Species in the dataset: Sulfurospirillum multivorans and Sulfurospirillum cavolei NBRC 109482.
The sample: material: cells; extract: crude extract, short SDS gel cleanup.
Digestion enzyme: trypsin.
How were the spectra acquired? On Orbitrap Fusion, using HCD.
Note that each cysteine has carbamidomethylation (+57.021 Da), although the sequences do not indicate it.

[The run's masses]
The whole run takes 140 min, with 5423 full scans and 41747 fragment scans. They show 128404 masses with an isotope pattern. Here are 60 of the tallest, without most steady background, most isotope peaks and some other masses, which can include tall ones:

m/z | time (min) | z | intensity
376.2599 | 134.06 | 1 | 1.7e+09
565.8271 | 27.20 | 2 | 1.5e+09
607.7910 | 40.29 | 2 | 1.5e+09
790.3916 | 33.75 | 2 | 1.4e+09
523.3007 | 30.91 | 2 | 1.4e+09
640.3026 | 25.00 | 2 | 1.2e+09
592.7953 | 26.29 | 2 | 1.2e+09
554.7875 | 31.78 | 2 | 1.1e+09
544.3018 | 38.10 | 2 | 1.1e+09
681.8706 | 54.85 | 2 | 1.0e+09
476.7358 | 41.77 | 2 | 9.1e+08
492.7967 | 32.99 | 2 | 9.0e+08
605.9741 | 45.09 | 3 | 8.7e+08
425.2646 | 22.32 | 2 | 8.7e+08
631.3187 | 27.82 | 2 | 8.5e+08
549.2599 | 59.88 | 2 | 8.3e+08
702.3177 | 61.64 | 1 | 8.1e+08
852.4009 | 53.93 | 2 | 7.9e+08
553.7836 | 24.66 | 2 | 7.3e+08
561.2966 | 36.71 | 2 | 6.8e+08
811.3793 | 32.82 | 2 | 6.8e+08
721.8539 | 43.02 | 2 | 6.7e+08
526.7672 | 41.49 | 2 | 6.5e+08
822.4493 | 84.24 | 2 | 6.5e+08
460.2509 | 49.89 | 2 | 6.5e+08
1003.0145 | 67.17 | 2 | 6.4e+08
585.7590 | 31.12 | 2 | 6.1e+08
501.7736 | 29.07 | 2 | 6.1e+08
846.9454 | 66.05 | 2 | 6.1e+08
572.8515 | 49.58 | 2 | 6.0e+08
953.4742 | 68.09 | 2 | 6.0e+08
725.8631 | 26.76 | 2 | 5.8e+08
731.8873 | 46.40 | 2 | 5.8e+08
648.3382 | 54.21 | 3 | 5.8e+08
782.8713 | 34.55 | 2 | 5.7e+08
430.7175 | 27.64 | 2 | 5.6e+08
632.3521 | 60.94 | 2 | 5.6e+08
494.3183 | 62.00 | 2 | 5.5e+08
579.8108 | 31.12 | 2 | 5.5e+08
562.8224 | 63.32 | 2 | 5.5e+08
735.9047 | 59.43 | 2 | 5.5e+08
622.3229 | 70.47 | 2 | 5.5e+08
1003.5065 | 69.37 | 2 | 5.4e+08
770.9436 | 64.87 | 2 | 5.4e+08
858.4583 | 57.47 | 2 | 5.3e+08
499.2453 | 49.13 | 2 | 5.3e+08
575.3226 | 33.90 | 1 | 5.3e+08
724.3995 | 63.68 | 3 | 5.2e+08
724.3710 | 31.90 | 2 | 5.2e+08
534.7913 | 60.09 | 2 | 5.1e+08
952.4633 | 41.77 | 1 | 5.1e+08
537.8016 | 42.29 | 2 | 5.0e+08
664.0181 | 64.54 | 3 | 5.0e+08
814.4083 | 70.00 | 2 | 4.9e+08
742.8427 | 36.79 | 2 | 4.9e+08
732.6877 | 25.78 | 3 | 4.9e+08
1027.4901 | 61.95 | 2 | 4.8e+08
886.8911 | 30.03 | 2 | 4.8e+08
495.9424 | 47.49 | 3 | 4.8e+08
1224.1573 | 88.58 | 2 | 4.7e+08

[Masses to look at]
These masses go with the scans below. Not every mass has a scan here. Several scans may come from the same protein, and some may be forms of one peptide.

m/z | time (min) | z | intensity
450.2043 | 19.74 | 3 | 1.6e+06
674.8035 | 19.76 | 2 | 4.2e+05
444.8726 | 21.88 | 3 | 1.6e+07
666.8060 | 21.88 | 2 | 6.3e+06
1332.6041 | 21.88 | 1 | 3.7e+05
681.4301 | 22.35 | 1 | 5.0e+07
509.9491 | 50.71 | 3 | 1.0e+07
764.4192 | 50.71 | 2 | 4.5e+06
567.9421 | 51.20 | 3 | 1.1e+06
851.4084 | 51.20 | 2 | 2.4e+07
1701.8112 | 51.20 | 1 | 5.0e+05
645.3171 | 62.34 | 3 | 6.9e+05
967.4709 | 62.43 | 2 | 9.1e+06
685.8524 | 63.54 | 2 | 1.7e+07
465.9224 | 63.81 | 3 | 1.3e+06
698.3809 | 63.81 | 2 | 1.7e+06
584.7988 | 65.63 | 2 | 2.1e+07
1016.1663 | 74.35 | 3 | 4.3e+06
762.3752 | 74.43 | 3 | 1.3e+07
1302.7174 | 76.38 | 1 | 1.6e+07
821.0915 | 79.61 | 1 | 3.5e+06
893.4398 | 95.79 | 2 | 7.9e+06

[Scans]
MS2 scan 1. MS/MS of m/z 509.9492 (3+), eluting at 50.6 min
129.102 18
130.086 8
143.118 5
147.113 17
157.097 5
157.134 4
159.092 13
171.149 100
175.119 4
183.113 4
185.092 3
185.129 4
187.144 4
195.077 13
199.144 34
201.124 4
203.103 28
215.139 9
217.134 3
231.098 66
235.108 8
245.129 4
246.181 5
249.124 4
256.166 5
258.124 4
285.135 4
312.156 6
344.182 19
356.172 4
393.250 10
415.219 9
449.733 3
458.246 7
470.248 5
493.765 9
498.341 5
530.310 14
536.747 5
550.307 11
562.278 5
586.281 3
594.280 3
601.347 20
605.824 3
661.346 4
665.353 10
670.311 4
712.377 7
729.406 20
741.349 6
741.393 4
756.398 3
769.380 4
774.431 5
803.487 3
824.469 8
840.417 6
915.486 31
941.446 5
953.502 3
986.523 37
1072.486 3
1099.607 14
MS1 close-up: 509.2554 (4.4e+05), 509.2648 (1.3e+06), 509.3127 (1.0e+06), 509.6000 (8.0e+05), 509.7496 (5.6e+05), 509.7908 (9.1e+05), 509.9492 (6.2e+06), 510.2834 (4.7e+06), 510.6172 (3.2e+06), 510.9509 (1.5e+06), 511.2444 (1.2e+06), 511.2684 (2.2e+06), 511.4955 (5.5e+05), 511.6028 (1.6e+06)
Matched peaks: y1 +K 147.113 | y2 +V 246.181 | y3 +F 393.250 | y4 +H 530.310 | y5 +A 601.347 | y6 +Q 729.406 | y7 +W 915.486 | y7 2+ 458.246 | y8 +A 986.523 | y8 2+ 493.765 | y9 +I 1099.607 | y9 2+ 550.307 | y11 2+ +TE 665.353 | b2 +VV 199.144 | y1-H2O 129.102 | y1-NH3 130.086 | y6-NH3 712.377 | y7-NH3 2+ 449.733 | y10-H2O 2+ 605.824 | a2 171.149 | internal IA-CO 157.134 | internal VT-H2O 183.113 | internal IA 185.129 | internal VT 201.124 | internal TE-CO 203.103 | internal TE 231.098 | internal AW 258.124 | internal HF 285.135 | internal TEI 344.182 | internal AHF 356.172 | internal TEIA 415.219 | imm W 159.092
Candidates:
1) VVTEIAWQAHFVK - 0.99
From: Phosphoenolpyruvate carboxykinase (ATP) (pckA, A0AA86AKD5)

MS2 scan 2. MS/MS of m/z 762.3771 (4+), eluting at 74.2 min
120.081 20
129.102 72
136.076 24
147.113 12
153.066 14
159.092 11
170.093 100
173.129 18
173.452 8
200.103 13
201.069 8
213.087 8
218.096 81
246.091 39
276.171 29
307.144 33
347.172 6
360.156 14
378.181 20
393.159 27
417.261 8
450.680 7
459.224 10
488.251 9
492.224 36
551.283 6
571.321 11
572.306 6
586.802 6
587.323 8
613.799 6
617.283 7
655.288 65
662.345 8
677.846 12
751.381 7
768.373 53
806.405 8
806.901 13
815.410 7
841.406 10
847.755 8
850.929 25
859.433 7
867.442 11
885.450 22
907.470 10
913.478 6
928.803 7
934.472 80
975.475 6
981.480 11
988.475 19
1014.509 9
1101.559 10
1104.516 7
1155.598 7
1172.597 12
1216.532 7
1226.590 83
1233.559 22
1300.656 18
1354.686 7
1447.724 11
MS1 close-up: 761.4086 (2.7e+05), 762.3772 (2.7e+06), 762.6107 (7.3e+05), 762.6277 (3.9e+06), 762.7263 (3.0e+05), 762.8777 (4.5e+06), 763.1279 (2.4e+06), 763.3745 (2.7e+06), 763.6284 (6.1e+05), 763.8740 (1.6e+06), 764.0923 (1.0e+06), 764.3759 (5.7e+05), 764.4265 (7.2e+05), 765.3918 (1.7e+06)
Matched peaks: y1 +K 147.113 | y2 +C 307.144 | y3 +A 378.181 | y4 +N 492.224 | y5 +Y 655.288 | y6 +L 768.373 | y7 +V 867.442 | y8 +F 1014.509 | y10 +PD 1226.590 | y10 2+ 613.799 | y11 +K 1354.686 | y11 2+ 677.846 | y12 2+ +F 751.381 | y13 2+ +Q 815.410 | y14 2+ +A 850.929 | y15 2+ +L 907.470 | y21 3+ 847.755 | y22 3+ +I 885.450 | y23 3+ +F 934.472 | b2 +NM 246.091 | b3 +F 393.159 | b5 +IR 662.345 | b8 +PSE 975.475 | b9 +E 1104.516 | b10 +E 1233.559 | b10 2+ 617.283 | y1-H2O 129.102 | y13-H2O 2+ 806.405 | y13-NH3 2+ 806.901 | b10-NH3 1216.532 | a2 218.096 | internal AQ 200.103 | internal PD 213.087 | internal FK 276.171 | internal AQF 347.172 | internal PDF 360.156 | internal FIR 417.261 | internal PDFV 459.224 | internal FKPD 488.251 | internal PDFVL 572.306 | imm F 120.081 | imm Y 136.076
Candidates:
1) NMFIRPSEEELAQFKPDFVLYNACK - 0.99
From: Phosphoenolpyruvate carboxykinase (ATP) (pckA, A0AA86AKD5)

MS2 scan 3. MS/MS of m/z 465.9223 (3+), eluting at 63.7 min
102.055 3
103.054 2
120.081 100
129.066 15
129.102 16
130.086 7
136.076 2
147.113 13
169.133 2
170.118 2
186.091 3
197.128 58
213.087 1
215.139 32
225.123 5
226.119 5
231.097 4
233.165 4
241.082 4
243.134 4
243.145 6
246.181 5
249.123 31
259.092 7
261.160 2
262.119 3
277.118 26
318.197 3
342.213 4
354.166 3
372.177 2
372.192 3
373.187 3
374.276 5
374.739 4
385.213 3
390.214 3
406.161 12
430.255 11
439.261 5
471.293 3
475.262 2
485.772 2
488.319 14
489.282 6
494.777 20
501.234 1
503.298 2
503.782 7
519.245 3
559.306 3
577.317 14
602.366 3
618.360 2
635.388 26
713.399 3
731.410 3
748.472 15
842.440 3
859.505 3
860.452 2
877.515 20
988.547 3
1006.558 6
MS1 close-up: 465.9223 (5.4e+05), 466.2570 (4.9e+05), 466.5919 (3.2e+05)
Matched peaks: y1 +K 147.113 | y2 +V 246.181 | y3 +K 374.276 | y4 +N 488.319 | y5 +F 635.388 | y5 2+ 318.197 | y6 +L 748.472 | y6 2+ 374.739 | y7 +E 877.515 | y7 2+ 439.261 | y8 +E 1006.558 | y8 2+ 503.782 | y9 2+ +F 577.317 | y9 3+ 385.213 | b2 +EI 243.134 | b4 +FE 519.245 | y1-H2O 129.102 | y1-NH3 130.086 | y4-NH3 471.293 | y5-NH3 618.360 | y7-H2O 859.505 | y7-H2O 2+ 430.255 | y8-H2O 988.547 | y8-H2O 2+ 494.777 | b2-H2O 225.123 | b3-H2O 372.192 | b4-H2O 501.234 | a1 102.055 | a2 215.139 | internal EE-CO 231.097 | internal IF-CO 233.165 | internal EE-H2O 241.082 | internal NK 243.145 | internal FE-CO 249.123 | internal EE 259.092 | internal IF 261.160 | internal FN 262.119 | internal FE 277.118 | internal NKV 342.213 | internal EEL-H2O 354.166 | internal EEL 372.177 | internal FNK 390.214 | internal FEE 406.161 | internal FNKV 489.282 | internal LFNK 503.298 | imm F 120.081
Candidates:
1) EIFEELFNKVK - 0.99
From: Phosphoenolpyruvate carboxykinase (ATP) (pckA, A0AA86AKD5)

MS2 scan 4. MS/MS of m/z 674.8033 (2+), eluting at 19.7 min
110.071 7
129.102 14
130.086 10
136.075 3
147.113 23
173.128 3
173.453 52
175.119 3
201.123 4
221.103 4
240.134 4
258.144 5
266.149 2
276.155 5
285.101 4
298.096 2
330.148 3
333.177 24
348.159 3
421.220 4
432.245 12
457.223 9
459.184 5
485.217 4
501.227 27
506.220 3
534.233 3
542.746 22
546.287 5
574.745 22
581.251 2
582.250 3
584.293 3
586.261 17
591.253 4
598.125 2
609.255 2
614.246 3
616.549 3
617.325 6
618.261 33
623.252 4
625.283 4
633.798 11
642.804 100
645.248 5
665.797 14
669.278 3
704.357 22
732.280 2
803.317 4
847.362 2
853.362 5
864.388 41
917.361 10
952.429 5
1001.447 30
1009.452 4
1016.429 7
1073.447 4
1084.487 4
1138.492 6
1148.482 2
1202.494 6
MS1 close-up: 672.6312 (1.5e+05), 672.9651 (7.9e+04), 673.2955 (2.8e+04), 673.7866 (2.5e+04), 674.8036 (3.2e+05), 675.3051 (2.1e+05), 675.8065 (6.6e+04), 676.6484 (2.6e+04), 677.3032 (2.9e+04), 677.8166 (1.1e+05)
Matched peaks: y1 +K 147.113 | y2 +E 276.155 | y3 +G 333.177 | y4 +V 432.245 | y5 +N 546.287 | y6 +A 617.325 | y7 +S 704.357 | y8 +C 864.388 | y9 +H 1001.447 | y9 2+ 501.227 | y10 +M[Oxidation] 1148.482 | y10 2+ 574.745 | y11 2+ +S 618.261 | b2 +LS 201.123 | b3 +M[Oxidation] 348.159 | b4 +H 485.217 | b5 +C 645.248 | b6 +S 732.280 | b7 +A 803.317 | b8 +N 917.361 | b8 2+ 459.184 | b9 +V 1016.429 | b10 +G 1073.447 | b11 +E 1202.494 | y1-H2O 129.102 | y1-NH3 130.086 | y2-H2O 258.144 | y8-NH3 847.362 | y10-CH4SO 1084.487 | y10-CH4SO 2+ 542.746 | y11-CH4SO 2+ 586.261 | y11-H2O 2+ 609.255 | b3-H2O 330.148 | b4-CH4SO 421.220 | b5-CH4SO 581.251 | b8-CH4SO 853.362 | b9-CH4SO 952.429 | b10-CH4SO 1009.452 | b11-CH4SO 1138.492 | a2 173.128 | a4 457.223 | parent-CH4SO 2+ 642.804 | parent-H2O 2+ 665.797 | internal M[Oxidation]H 285.101 | internal HC 298.096 | imm H 110.071
Candidates:
1) LSM[Oxidation]HCSANVGEK - 0.99
From: Phosphoenolpyruvate carboxykinase (ATP) (pckA, A0AA86AKD5)

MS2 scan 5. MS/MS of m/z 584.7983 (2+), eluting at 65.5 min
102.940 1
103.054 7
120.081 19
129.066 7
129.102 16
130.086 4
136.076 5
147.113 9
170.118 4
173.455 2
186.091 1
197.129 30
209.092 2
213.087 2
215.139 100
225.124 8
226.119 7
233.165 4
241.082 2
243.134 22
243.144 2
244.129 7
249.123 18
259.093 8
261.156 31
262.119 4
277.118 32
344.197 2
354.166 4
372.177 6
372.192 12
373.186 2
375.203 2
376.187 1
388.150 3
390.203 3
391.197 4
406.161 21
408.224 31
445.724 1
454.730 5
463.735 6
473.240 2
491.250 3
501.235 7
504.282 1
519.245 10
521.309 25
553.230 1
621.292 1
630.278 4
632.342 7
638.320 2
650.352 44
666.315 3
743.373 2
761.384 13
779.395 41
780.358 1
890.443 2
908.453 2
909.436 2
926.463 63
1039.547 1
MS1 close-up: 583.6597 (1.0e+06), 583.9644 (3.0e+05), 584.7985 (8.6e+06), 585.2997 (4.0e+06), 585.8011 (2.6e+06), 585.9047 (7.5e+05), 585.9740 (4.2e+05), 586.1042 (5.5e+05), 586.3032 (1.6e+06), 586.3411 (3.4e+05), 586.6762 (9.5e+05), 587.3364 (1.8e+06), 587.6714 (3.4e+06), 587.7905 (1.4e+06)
Relative to scan 3, the neutral mass is about 227.16 Da lighter. Shared peaks include that scan's b2, b4 and y1. Shifted by that mass: that scan's y4 to 261.156 (y2 here), y5 to 408.224 (y3 here), y6 to 521.309 (y4 here), y7 to 650.352 (y5 here), y8 to 779.395 (y6 here).
Matched peaks: y1 +K 147.113 | y2 +N 261.156 | y3 +F 408.224 | y4 +L 521.309 | y5 +E 650.352 | y6 +E 779.395 | y7 +F 926.463 | y7 2+ 463.735 | y8 +I 1039.547 | b2 +EI 243.134 | b3 +F 390.203 | b4 +E 519.245 | y1-H2O 129.102 | y1-NH3 130.086 | y2-H2O 243.144 | y2-NH3 244.129 | y3-NH3 391.197 | y4-NH3 504.282 | y5-H2O 632.342 | y7-NH3 909.436 | y7-H2O 2+ 454.730 | b2-H2O 225.124 | b3-H2O 372.192 | b4-H2O 501.235 | b5-H2O 630.278 | a2 215.139 | a4 491.250 | internal EE-H2O 241.082 | internal FE-CO 249.123 | internal EE 259.093 | internal FN 262.119 | internal FE 277.118 | internal EEL-H2O 354.166 | internal EEL 372.177 | internal LFN 375.203 | internal FEE-H2O 388.150 | internal FEE 406.161 | imm F 120.081
Candidates:
1) EIFEELFNK - 0.99
From: Phosphoenolpyruvate carboxykinase (ATP) (pckA, A0AA86AKD5)

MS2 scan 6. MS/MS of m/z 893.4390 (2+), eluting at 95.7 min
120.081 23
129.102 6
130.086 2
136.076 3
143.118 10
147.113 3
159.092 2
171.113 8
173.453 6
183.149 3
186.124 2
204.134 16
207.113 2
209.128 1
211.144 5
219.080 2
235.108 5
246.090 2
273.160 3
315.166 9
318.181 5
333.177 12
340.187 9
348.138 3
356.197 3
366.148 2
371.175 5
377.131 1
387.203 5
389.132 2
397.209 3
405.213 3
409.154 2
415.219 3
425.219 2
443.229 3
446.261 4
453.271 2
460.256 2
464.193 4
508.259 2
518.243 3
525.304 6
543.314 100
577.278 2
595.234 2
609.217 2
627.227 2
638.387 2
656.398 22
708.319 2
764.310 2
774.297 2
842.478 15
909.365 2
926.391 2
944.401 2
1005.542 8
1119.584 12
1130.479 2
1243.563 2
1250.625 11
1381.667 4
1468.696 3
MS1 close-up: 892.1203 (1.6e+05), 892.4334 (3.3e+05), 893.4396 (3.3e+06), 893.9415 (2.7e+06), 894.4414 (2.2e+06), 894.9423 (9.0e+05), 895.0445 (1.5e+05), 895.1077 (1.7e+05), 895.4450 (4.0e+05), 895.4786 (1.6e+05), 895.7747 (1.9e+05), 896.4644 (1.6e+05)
Matched peaks: y1 +K 147.113 | y2 +G 204.134 | y3 +E 333.177 | y4 +L 446.261 | y5 +P 543.314 | y6 +L 656.398 | y7 +W 842.478 | y8 +Y 1005.542 | y9 +N 1119.584 | y10 +M 1250.625 | y11 +M 1381.667 | y12 +S 1468.696 | b2 +GI 171.113 | b3 +F 318.181 | b4 +S 405.213 | b8 944.401 | b9 +W 1130.479 | b10 +L 1243.563 | y1-H2O 129.102 | y1-NH3 130.086 | y2-H2O 186.124 | y3-H2O 315.166 | y5-H2O 525.304 | y6-H2O 638.387 | b4-H2O 387.203 | b5-H2O 518.243 | b7-NH3 764.310 | b8-H2O 926.391 | a2 143.118 | internal LP-CO 183.149 | internal FS-CO 207.113 | internal LP 211.144 | internal SM 219.080 | internal FS 235.108 | internal MN 246.090 | internal PLE 340.187 | internal FSM-H2O 348.138 | internal FSM 366.148 | internal MMN 377.131 | internal PLEG 397.209 | internal MNY 409.154 | internal LPLE 453.271 | internal NYW 464.193 | internal NYWL 577.278 | internal MNYW 595.234 | imm F 120.081 | imm Y 136.076 | imm W 159.092
Candidates:
1) GIFSMMNYWLPLEGK - 0.99
From: Phosphoenolpyruvate carboxykinase (ATP) (pckA, A0AA86AKD5)

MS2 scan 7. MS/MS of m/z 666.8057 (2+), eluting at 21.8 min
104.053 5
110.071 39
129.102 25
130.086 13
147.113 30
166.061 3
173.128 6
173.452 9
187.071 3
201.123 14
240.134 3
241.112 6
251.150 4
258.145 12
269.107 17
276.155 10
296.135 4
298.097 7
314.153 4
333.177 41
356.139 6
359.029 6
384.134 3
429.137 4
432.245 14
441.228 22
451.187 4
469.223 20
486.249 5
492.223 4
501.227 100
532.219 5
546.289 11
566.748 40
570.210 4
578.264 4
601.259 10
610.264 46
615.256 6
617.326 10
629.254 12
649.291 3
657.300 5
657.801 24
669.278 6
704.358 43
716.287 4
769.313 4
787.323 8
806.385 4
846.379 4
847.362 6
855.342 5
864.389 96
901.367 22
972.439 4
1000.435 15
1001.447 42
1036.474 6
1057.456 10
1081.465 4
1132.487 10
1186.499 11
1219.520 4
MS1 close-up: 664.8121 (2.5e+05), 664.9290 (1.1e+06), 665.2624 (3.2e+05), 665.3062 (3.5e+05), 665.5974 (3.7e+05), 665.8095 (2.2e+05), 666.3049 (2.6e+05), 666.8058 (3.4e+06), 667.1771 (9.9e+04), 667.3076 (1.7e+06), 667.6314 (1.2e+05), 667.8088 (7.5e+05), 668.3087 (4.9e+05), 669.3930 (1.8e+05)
Compared with scan 4, the neutral mass is about 16.00 Da lighter. Recurring here: that scan's y3, y4, y5, y6, y7, y8, y9 and y9 2+. Moved by the same mass: that scan's b4 to 469.223, b5 to 629.254, b6 to 716.287, b7 to 787.323, b8 to 901.367.
Matched peaks: y1 +K 147.113 | y2 +E 276.155 | y3 +G 333.177 | y4 +V 432.245 | y5 +N 546.289 | y6 +A 617.326 | y7 +S 704.358 | y8 +C 864.389 | y9 +H 1001.447 | y9 2+ 501.227 | y10 +M 1132.487 | y10 2+ 566.748 | y11 +S 1219.520 | y11 2+ 610.264 | b2 +LS 201.123 | b4 +MH 469.223 | b5 +C 629.254 | b6 +S 716.287 | b7 +A 787.323 | b8 +N 901.367 | b8 2+ 451.187 | b9 +V 1000.435 | b10 +G 1057.456 | b11 +E 1186.499 | y1-H2O 129.102 | y1-NH3 130.086 | y2-H2O 258.145 | y8-H2O 846.379 | y8-NH3 847.362 | y9-H2O 2+ 492.223 | y11-H2O 2+ 601.259 | b3-H2O 314.153 | b7-H2O 769.313 | a2 173.128 | a4 441.228 | a9 972.439 | parent-H2O 2+ 657.801 | internal GE 187.071 | internal MH-CO 241.112 | internal MH 269.107 | internal HC 298.097 | internal SMH 356.139 | internal MHC 429.137 | imm M 104.053 | imm H 110.071
Candidates:
1) LSMHCSANVGEK - 0.99
From: Phosphoenolpyruvate carboxykinase (ATP) (pckA, A0AA86AKD5)

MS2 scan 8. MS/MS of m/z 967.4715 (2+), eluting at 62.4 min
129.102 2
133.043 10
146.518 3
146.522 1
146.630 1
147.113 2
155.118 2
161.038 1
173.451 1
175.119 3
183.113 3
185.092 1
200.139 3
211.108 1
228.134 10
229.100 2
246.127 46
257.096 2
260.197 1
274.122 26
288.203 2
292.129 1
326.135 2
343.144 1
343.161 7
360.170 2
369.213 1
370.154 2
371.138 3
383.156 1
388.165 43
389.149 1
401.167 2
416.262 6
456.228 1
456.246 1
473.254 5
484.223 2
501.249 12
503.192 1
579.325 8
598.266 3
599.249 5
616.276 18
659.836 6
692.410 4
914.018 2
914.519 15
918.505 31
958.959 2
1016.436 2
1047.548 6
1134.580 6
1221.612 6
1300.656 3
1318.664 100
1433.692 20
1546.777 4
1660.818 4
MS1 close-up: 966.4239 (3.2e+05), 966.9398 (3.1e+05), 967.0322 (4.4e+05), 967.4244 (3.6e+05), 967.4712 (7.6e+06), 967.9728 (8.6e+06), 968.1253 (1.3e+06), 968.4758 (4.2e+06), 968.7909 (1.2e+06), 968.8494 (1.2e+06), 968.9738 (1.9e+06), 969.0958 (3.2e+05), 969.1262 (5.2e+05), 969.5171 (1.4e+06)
Matched peaks: y1 +R 175.119 | y2 +I 288.203 | y4 +GA 416.262 | y5 +Y 579.325 | y6 +I 692.410 | y8 +PE 918.505 | y9 +E 1047.548 | y10 +S 1134.580 | y11 +S 1221.612 | y12 +P 1318.664 | y12 2+ 659.836 | y13 +D 1433.692 | y14 +L 1546.777 | y15 +N 1660.818 | b2 +CI 274.122 | b3 +N 388.165 | b4 +L 501.249 | b5 +D 616.276 | b9 1016.436 | y12-H2O 1300.656 | b3-H2O 370.154 | b3-NH3 371.138 | b4-NH3 484.223 | b5-H2O 598.266 | b5-NH3 599.249 | a1 133.043 | a2 246.127 | a3 360.170 | a4 473.254 | parent-NH3 2+ 958.959 | internal PS 185.092 | internal IN-CO 200.139 | internal IN 228.134 | internal YGA 292.129 | internal NLD 343.161 | internal PSSE 401.167 | internal INLD 456.246
Candidates:
1) CINLDPSSEPEIYGAIR - 0.99
From: Phosphoenolpyruvate carboxykinase (ATP) (pckA, A0AA86AKD5)

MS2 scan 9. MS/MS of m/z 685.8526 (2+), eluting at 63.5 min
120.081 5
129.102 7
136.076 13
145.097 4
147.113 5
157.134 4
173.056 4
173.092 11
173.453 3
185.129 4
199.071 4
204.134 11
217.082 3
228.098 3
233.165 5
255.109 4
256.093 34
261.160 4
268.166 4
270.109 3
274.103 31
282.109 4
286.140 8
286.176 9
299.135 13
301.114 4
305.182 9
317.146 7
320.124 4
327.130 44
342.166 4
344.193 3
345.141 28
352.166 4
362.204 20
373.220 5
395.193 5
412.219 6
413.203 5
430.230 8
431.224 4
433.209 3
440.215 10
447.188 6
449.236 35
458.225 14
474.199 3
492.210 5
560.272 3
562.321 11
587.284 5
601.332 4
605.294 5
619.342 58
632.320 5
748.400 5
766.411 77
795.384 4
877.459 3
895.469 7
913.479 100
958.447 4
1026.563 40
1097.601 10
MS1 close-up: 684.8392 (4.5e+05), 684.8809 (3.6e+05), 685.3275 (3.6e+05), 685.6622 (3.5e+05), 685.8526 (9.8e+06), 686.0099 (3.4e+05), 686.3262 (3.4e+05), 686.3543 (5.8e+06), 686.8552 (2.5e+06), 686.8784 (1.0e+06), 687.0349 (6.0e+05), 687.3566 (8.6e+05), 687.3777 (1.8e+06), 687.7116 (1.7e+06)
Matched peaks: y1 +K 147.113 | y2 +G 204.134 | y3 +T 305.182 | y4 +G 362.204 | y5 +S 449.236 | y6 +L 562.321 | y7 +G 619.342 | y8 +F 766.411 | y9 +F 913.479 | y10 +L 1026.563 | y11 +A 1097.601 | b2 +GD 173.056 | b3 +T 274.103 | b4 +A 345.141 | b5 +L 458.225 | b6 +F 605.294 | y1-H2O 129.102 | y4-H2O 344.193 | y5-H2O 431.224 | y7-H2O 601.332 | y8-H2O 748.400 | y9-H2O 895.469 | b3-H2O 256.093 | b4-H2O 327.130 | b5-H2O 440.215 | b6-H2O 587.284 | a4 317.146 | a5 430.230 | internal TA-CO 145.097 | internal AL-CO 157.134 | internal TA 173.092 | internal AL 185.129 | internal DT-H2O 199.071 | internal DT 217.082 | internal LF-CO 233.165 | internal LF 261.160 | internal TAL-H2O 268.166 | internal TAL 286.176 | internal FFG 352.166 | imm F 120.081
Candidates:
1) GDTALFFGLSGTGK - 0.99
From: Phosphoenolpyruvate carboxykinase (ATP) (pckA, A0AA86AKD5)

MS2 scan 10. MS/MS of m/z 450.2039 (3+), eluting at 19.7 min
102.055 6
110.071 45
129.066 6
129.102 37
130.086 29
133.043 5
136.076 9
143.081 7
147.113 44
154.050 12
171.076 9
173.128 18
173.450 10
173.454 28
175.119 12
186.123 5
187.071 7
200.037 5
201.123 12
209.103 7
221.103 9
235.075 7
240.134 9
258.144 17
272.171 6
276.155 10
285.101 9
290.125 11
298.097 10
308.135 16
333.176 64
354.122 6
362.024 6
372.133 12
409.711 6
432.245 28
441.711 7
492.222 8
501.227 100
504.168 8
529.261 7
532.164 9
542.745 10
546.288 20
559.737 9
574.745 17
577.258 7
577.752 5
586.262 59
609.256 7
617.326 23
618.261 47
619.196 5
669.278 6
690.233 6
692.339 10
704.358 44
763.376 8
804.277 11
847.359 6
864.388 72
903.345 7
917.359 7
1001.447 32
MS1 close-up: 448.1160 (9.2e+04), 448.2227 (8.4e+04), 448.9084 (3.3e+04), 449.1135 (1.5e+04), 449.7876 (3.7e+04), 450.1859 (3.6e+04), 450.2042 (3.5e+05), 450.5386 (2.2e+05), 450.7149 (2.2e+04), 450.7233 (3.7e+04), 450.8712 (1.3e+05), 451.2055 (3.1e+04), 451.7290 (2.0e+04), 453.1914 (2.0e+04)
The same neutral mass as scan 4, at another charge and at about the same time. Recurring here: that scan's y5, y6, y7, y8, y9, y9 2+, y10 2+ and y11 2+.
Matched peaks: y1 +K 147.113 | y2 +E 276.155 | y3 +G 333.176 | y4 +V 432.245 | y5 +N 546.288 | y6 +A 617.326 | y7 +S 704.358 | y8 +C 864.388 | y9 +H 1001.447 | y9 2+ 501.227 | y10 2+ +M[Oxidation] 574.745 | y11 2+ +S 618.261 | b2 +LS 201.123 | b8 917.359 | y1-H2O 129.102 | y1-NH3 130.086 | y2-H2O 258.144 | y5-NH3 529.261 | y8-NH3 847.359 | y9-H2O 2+ 492.222 | y10-CH4SO 2+ 542.745 | y11-CH4SO 2+ 586.262 | y11-H2O 2+ 609.256 | a2 173.128 | internal GE 187.071 | internal SM[Oxidation] 235.075 | internal M[Oxidation]H 285.101 | internal HC 298.097 | internal SM[Oxidation]H-H2O 354.122 | internal SM[Oxidation]H 372.133 | internal SM[Oxidation]HC 532.164 | imm E 102.055 | imm H 110.071 | imm C(cam) 133.043
Candidates:
1) LSM[Oxidation]HCSANVGEK - 0.99
From: Phosphoenolpyruvate carboxykinase (ATP) (pckA, A0AA86AKD5)

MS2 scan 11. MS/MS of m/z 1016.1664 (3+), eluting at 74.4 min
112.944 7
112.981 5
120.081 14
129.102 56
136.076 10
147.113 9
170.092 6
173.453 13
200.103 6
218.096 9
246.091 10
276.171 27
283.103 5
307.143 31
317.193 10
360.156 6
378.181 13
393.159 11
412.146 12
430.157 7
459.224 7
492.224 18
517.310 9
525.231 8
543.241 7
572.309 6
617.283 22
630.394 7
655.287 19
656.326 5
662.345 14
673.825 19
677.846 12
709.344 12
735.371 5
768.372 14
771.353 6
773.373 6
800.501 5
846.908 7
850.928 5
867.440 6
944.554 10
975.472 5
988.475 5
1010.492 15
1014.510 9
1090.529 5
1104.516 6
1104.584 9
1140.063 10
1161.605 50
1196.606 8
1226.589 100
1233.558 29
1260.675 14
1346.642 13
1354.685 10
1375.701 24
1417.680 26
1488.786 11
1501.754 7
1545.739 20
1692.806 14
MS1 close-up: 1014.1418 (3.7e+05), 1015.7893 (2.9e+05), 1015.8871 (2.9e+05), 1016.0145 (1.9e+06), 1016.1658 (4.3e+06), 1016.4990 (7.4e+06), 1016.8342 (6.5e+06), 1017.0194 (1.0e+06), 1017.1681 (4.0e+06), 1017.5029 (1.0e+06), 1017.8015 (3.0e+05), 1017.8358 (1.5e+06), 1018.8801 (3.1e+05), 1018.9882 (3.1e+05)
The same neutral mass as scan 2, in a different charge state and at about the same time. The peaks in common include scan 2's y5, y6, y7, y8, y10, y11, y11 2+ and y14 2+.
Matched peaks: y1 +K 147.113 | y2 +C 307.143 | y3 +A 378.181 | y4 +N 492.224 | y5 +Y 655.287 | y6 +L 768.372 | y7 +V 867.440 | y8 +F 1014.510 | y10 +PD 1226.589 | y11 +K 1354.685 | y11 2+ 677.846 | y12 +F 1501.754 | y14 2+ +AQ 850.928 | b2 +NM 246.091 | b3 +F 393.159 | b5 +IR 662.345 | b8 +PSE 975.472 | b9 +E 1104.516 | b10 +E 1233.558 | b10 2+ 617.283 | b11 +L 1346.642 | b11 2+ 673.825 | b12 +A 1417.680 | b12 2+ 709.344 | b13 +Q 1545.739 | b13 2+ 773.373 | b14 +F 1692.806 | b14 2+ 846.908 | b18 2+ 1090.529 | b19 2+ +V 1140.063 | b20 2+ +L 1196.606 | y1-H2O 129.102 | a2 218.096 | parent-NH3 3+ 1010.492 | internal AQ 200.103 | internal FK 276.171 | internal PDF 360.156 | internal PDFV 459.224 | internal PDFVL 572.309 | internal PDFVLY 735.371 | imm F 120.081 | imm Y 136.076
Candidates:
1) NMFIRPSEEELAQFKPDFVLYNACK - 0.99
From: Phosphoenolpyruvate carboxykinase (ATP) (pckA, A0AA86AKD5)

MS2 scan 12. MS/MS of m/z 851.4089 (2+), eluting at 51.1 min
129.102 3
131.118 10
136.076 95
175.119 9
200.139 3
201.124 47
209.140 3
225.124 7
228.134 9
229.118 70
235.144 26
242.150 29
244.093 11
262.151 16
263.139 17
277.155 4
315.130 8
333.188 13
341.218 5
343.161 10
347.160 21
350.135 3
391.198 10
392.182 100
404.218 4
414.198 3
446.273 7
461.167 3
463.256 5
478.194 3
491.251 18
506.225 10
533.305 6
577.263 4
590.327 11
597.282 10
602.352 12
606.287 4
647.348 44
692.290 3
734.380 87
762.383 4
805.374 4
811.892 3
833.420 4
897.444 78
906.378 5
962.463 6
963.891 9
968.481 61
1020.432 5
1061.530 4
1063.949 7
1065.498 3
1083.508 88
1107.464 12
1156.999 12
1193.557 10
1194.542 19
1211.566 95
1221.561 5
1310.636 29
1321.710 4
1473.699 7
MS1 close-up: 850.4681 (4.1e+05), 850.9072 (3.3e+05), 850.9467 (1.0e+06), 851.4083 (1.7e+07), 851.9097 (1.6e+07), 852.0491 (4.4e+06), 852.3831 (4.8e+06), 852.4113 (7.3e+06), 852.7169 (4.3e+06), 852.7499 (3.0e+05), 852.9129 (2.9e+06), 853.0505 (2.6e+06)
Matched peaks: y1 +R 175.119 | y2 +S 262.151 | y3 +A 333.188 | y4 +L 446.273 | y5 +S 533.305 | y6 +G 590.327 | y7 +G 647.348 | y8 +S 734.380 | y9 +Y 897.444 | y10 +A 968.481 | y11 +D 1083.508 | y12 +Q 1211.566 | y12 2+ 606.287 | y13 +V 1310.636 | y14 +Y 1473.699 | b2 +DI 229.118 | b3 +Y 392.182 | b4 +V 491.251 | b7 +QDA 805.374 | y11-H2O 1065.498 | y12-H2O 1193.557 | y12-NH3 1194.542 | y12-H2O 2+ 597.282 | a2 201.124 | a4 463.256 | internal VQ-CO 200.139 | internal VQ 228.134 | internal YV-CO 235.144 | internal QD 244.093 | internal YV 263.139 | internal IY 277.155 | internal QDA 315.130 | internal VQD 343.161 | internal DAY 350.135 | internal YVQ 391.198 | internal VQDA 414.198 | internal QDAY 478.194 | internal YVQD 506.225 | imm Y 136.076
Candidates:
1) DIYVQDAYSGGSLASR - 0.99
From: Phosphoenolpyruvate carboxykinase (ATP) (pckA, A0AA86AKD5)

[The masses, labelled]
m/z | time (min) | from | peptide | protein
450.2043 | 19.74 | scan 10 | LSM[Oxidation]HCSANVGEK | pckA
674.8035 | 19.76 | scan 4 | LSM[Oxidation]HCSANVGEK | pckA
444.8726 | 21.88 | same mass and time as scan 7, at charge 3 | LSMHCSANVGEK | pckA
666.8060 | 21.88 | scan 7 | LSMHCSANVGEK | pckA
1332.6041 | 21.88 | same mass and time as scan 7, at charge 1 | LSMHCSANVGEK | pckA
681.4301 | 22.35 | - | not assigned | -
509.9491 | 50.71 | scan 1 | VVTEIAWQAHFVK | pckA
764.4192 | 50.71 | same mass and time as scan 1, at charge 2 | VVTEIAWQAHFVK | pckA
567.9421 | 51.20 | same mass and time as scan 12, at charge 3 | DIYVQDAYSGGSLASR | pckA
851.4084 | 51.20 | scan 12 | DIYVQDAYSGGSLASR | pckA
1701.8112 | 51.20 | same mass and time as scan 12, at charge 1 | DIYVQDAYSGGSLASR | pckA
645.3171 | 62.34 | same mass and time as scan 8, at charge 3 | CINLDPSSEPEIYGAIR | pckA
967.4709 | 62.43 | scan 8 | CINLDPSSEPEIYGAIR | pckA
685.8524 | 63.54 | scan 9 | GDTALFFGLSGTGK | pckA
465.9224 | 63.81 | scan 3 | EIFEELFNKVK | pckA
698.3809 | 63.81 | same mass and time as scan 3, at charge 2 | EIFEELFNKVK | pckA
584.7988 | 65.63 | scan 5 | EIFEELFNK | pckA
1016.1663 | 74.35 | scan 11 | NMFIRPSEEELAQFKPDFVLYNACK | pckA
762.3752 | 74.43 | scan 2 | NMFIRPSEEELAQFKPDFVLYNACK | pckA
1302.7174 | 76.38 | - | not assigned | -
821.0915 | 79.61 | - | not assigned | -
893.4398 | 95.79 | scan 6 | GIFSMMNYWLPLEGK | pckA

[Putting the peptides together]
- Scans 1, 2, 3, 4, 5, 6, 7, 8, 9, 10, 11 and 12: 9 peptides of Phosphoenolpyruvate carboxykinase (ATP) (pckA, A0AA86AKD5). These scans cover residues 84-94, 101-116, 121-158, 198-238 and 273-289 of its 525 residues.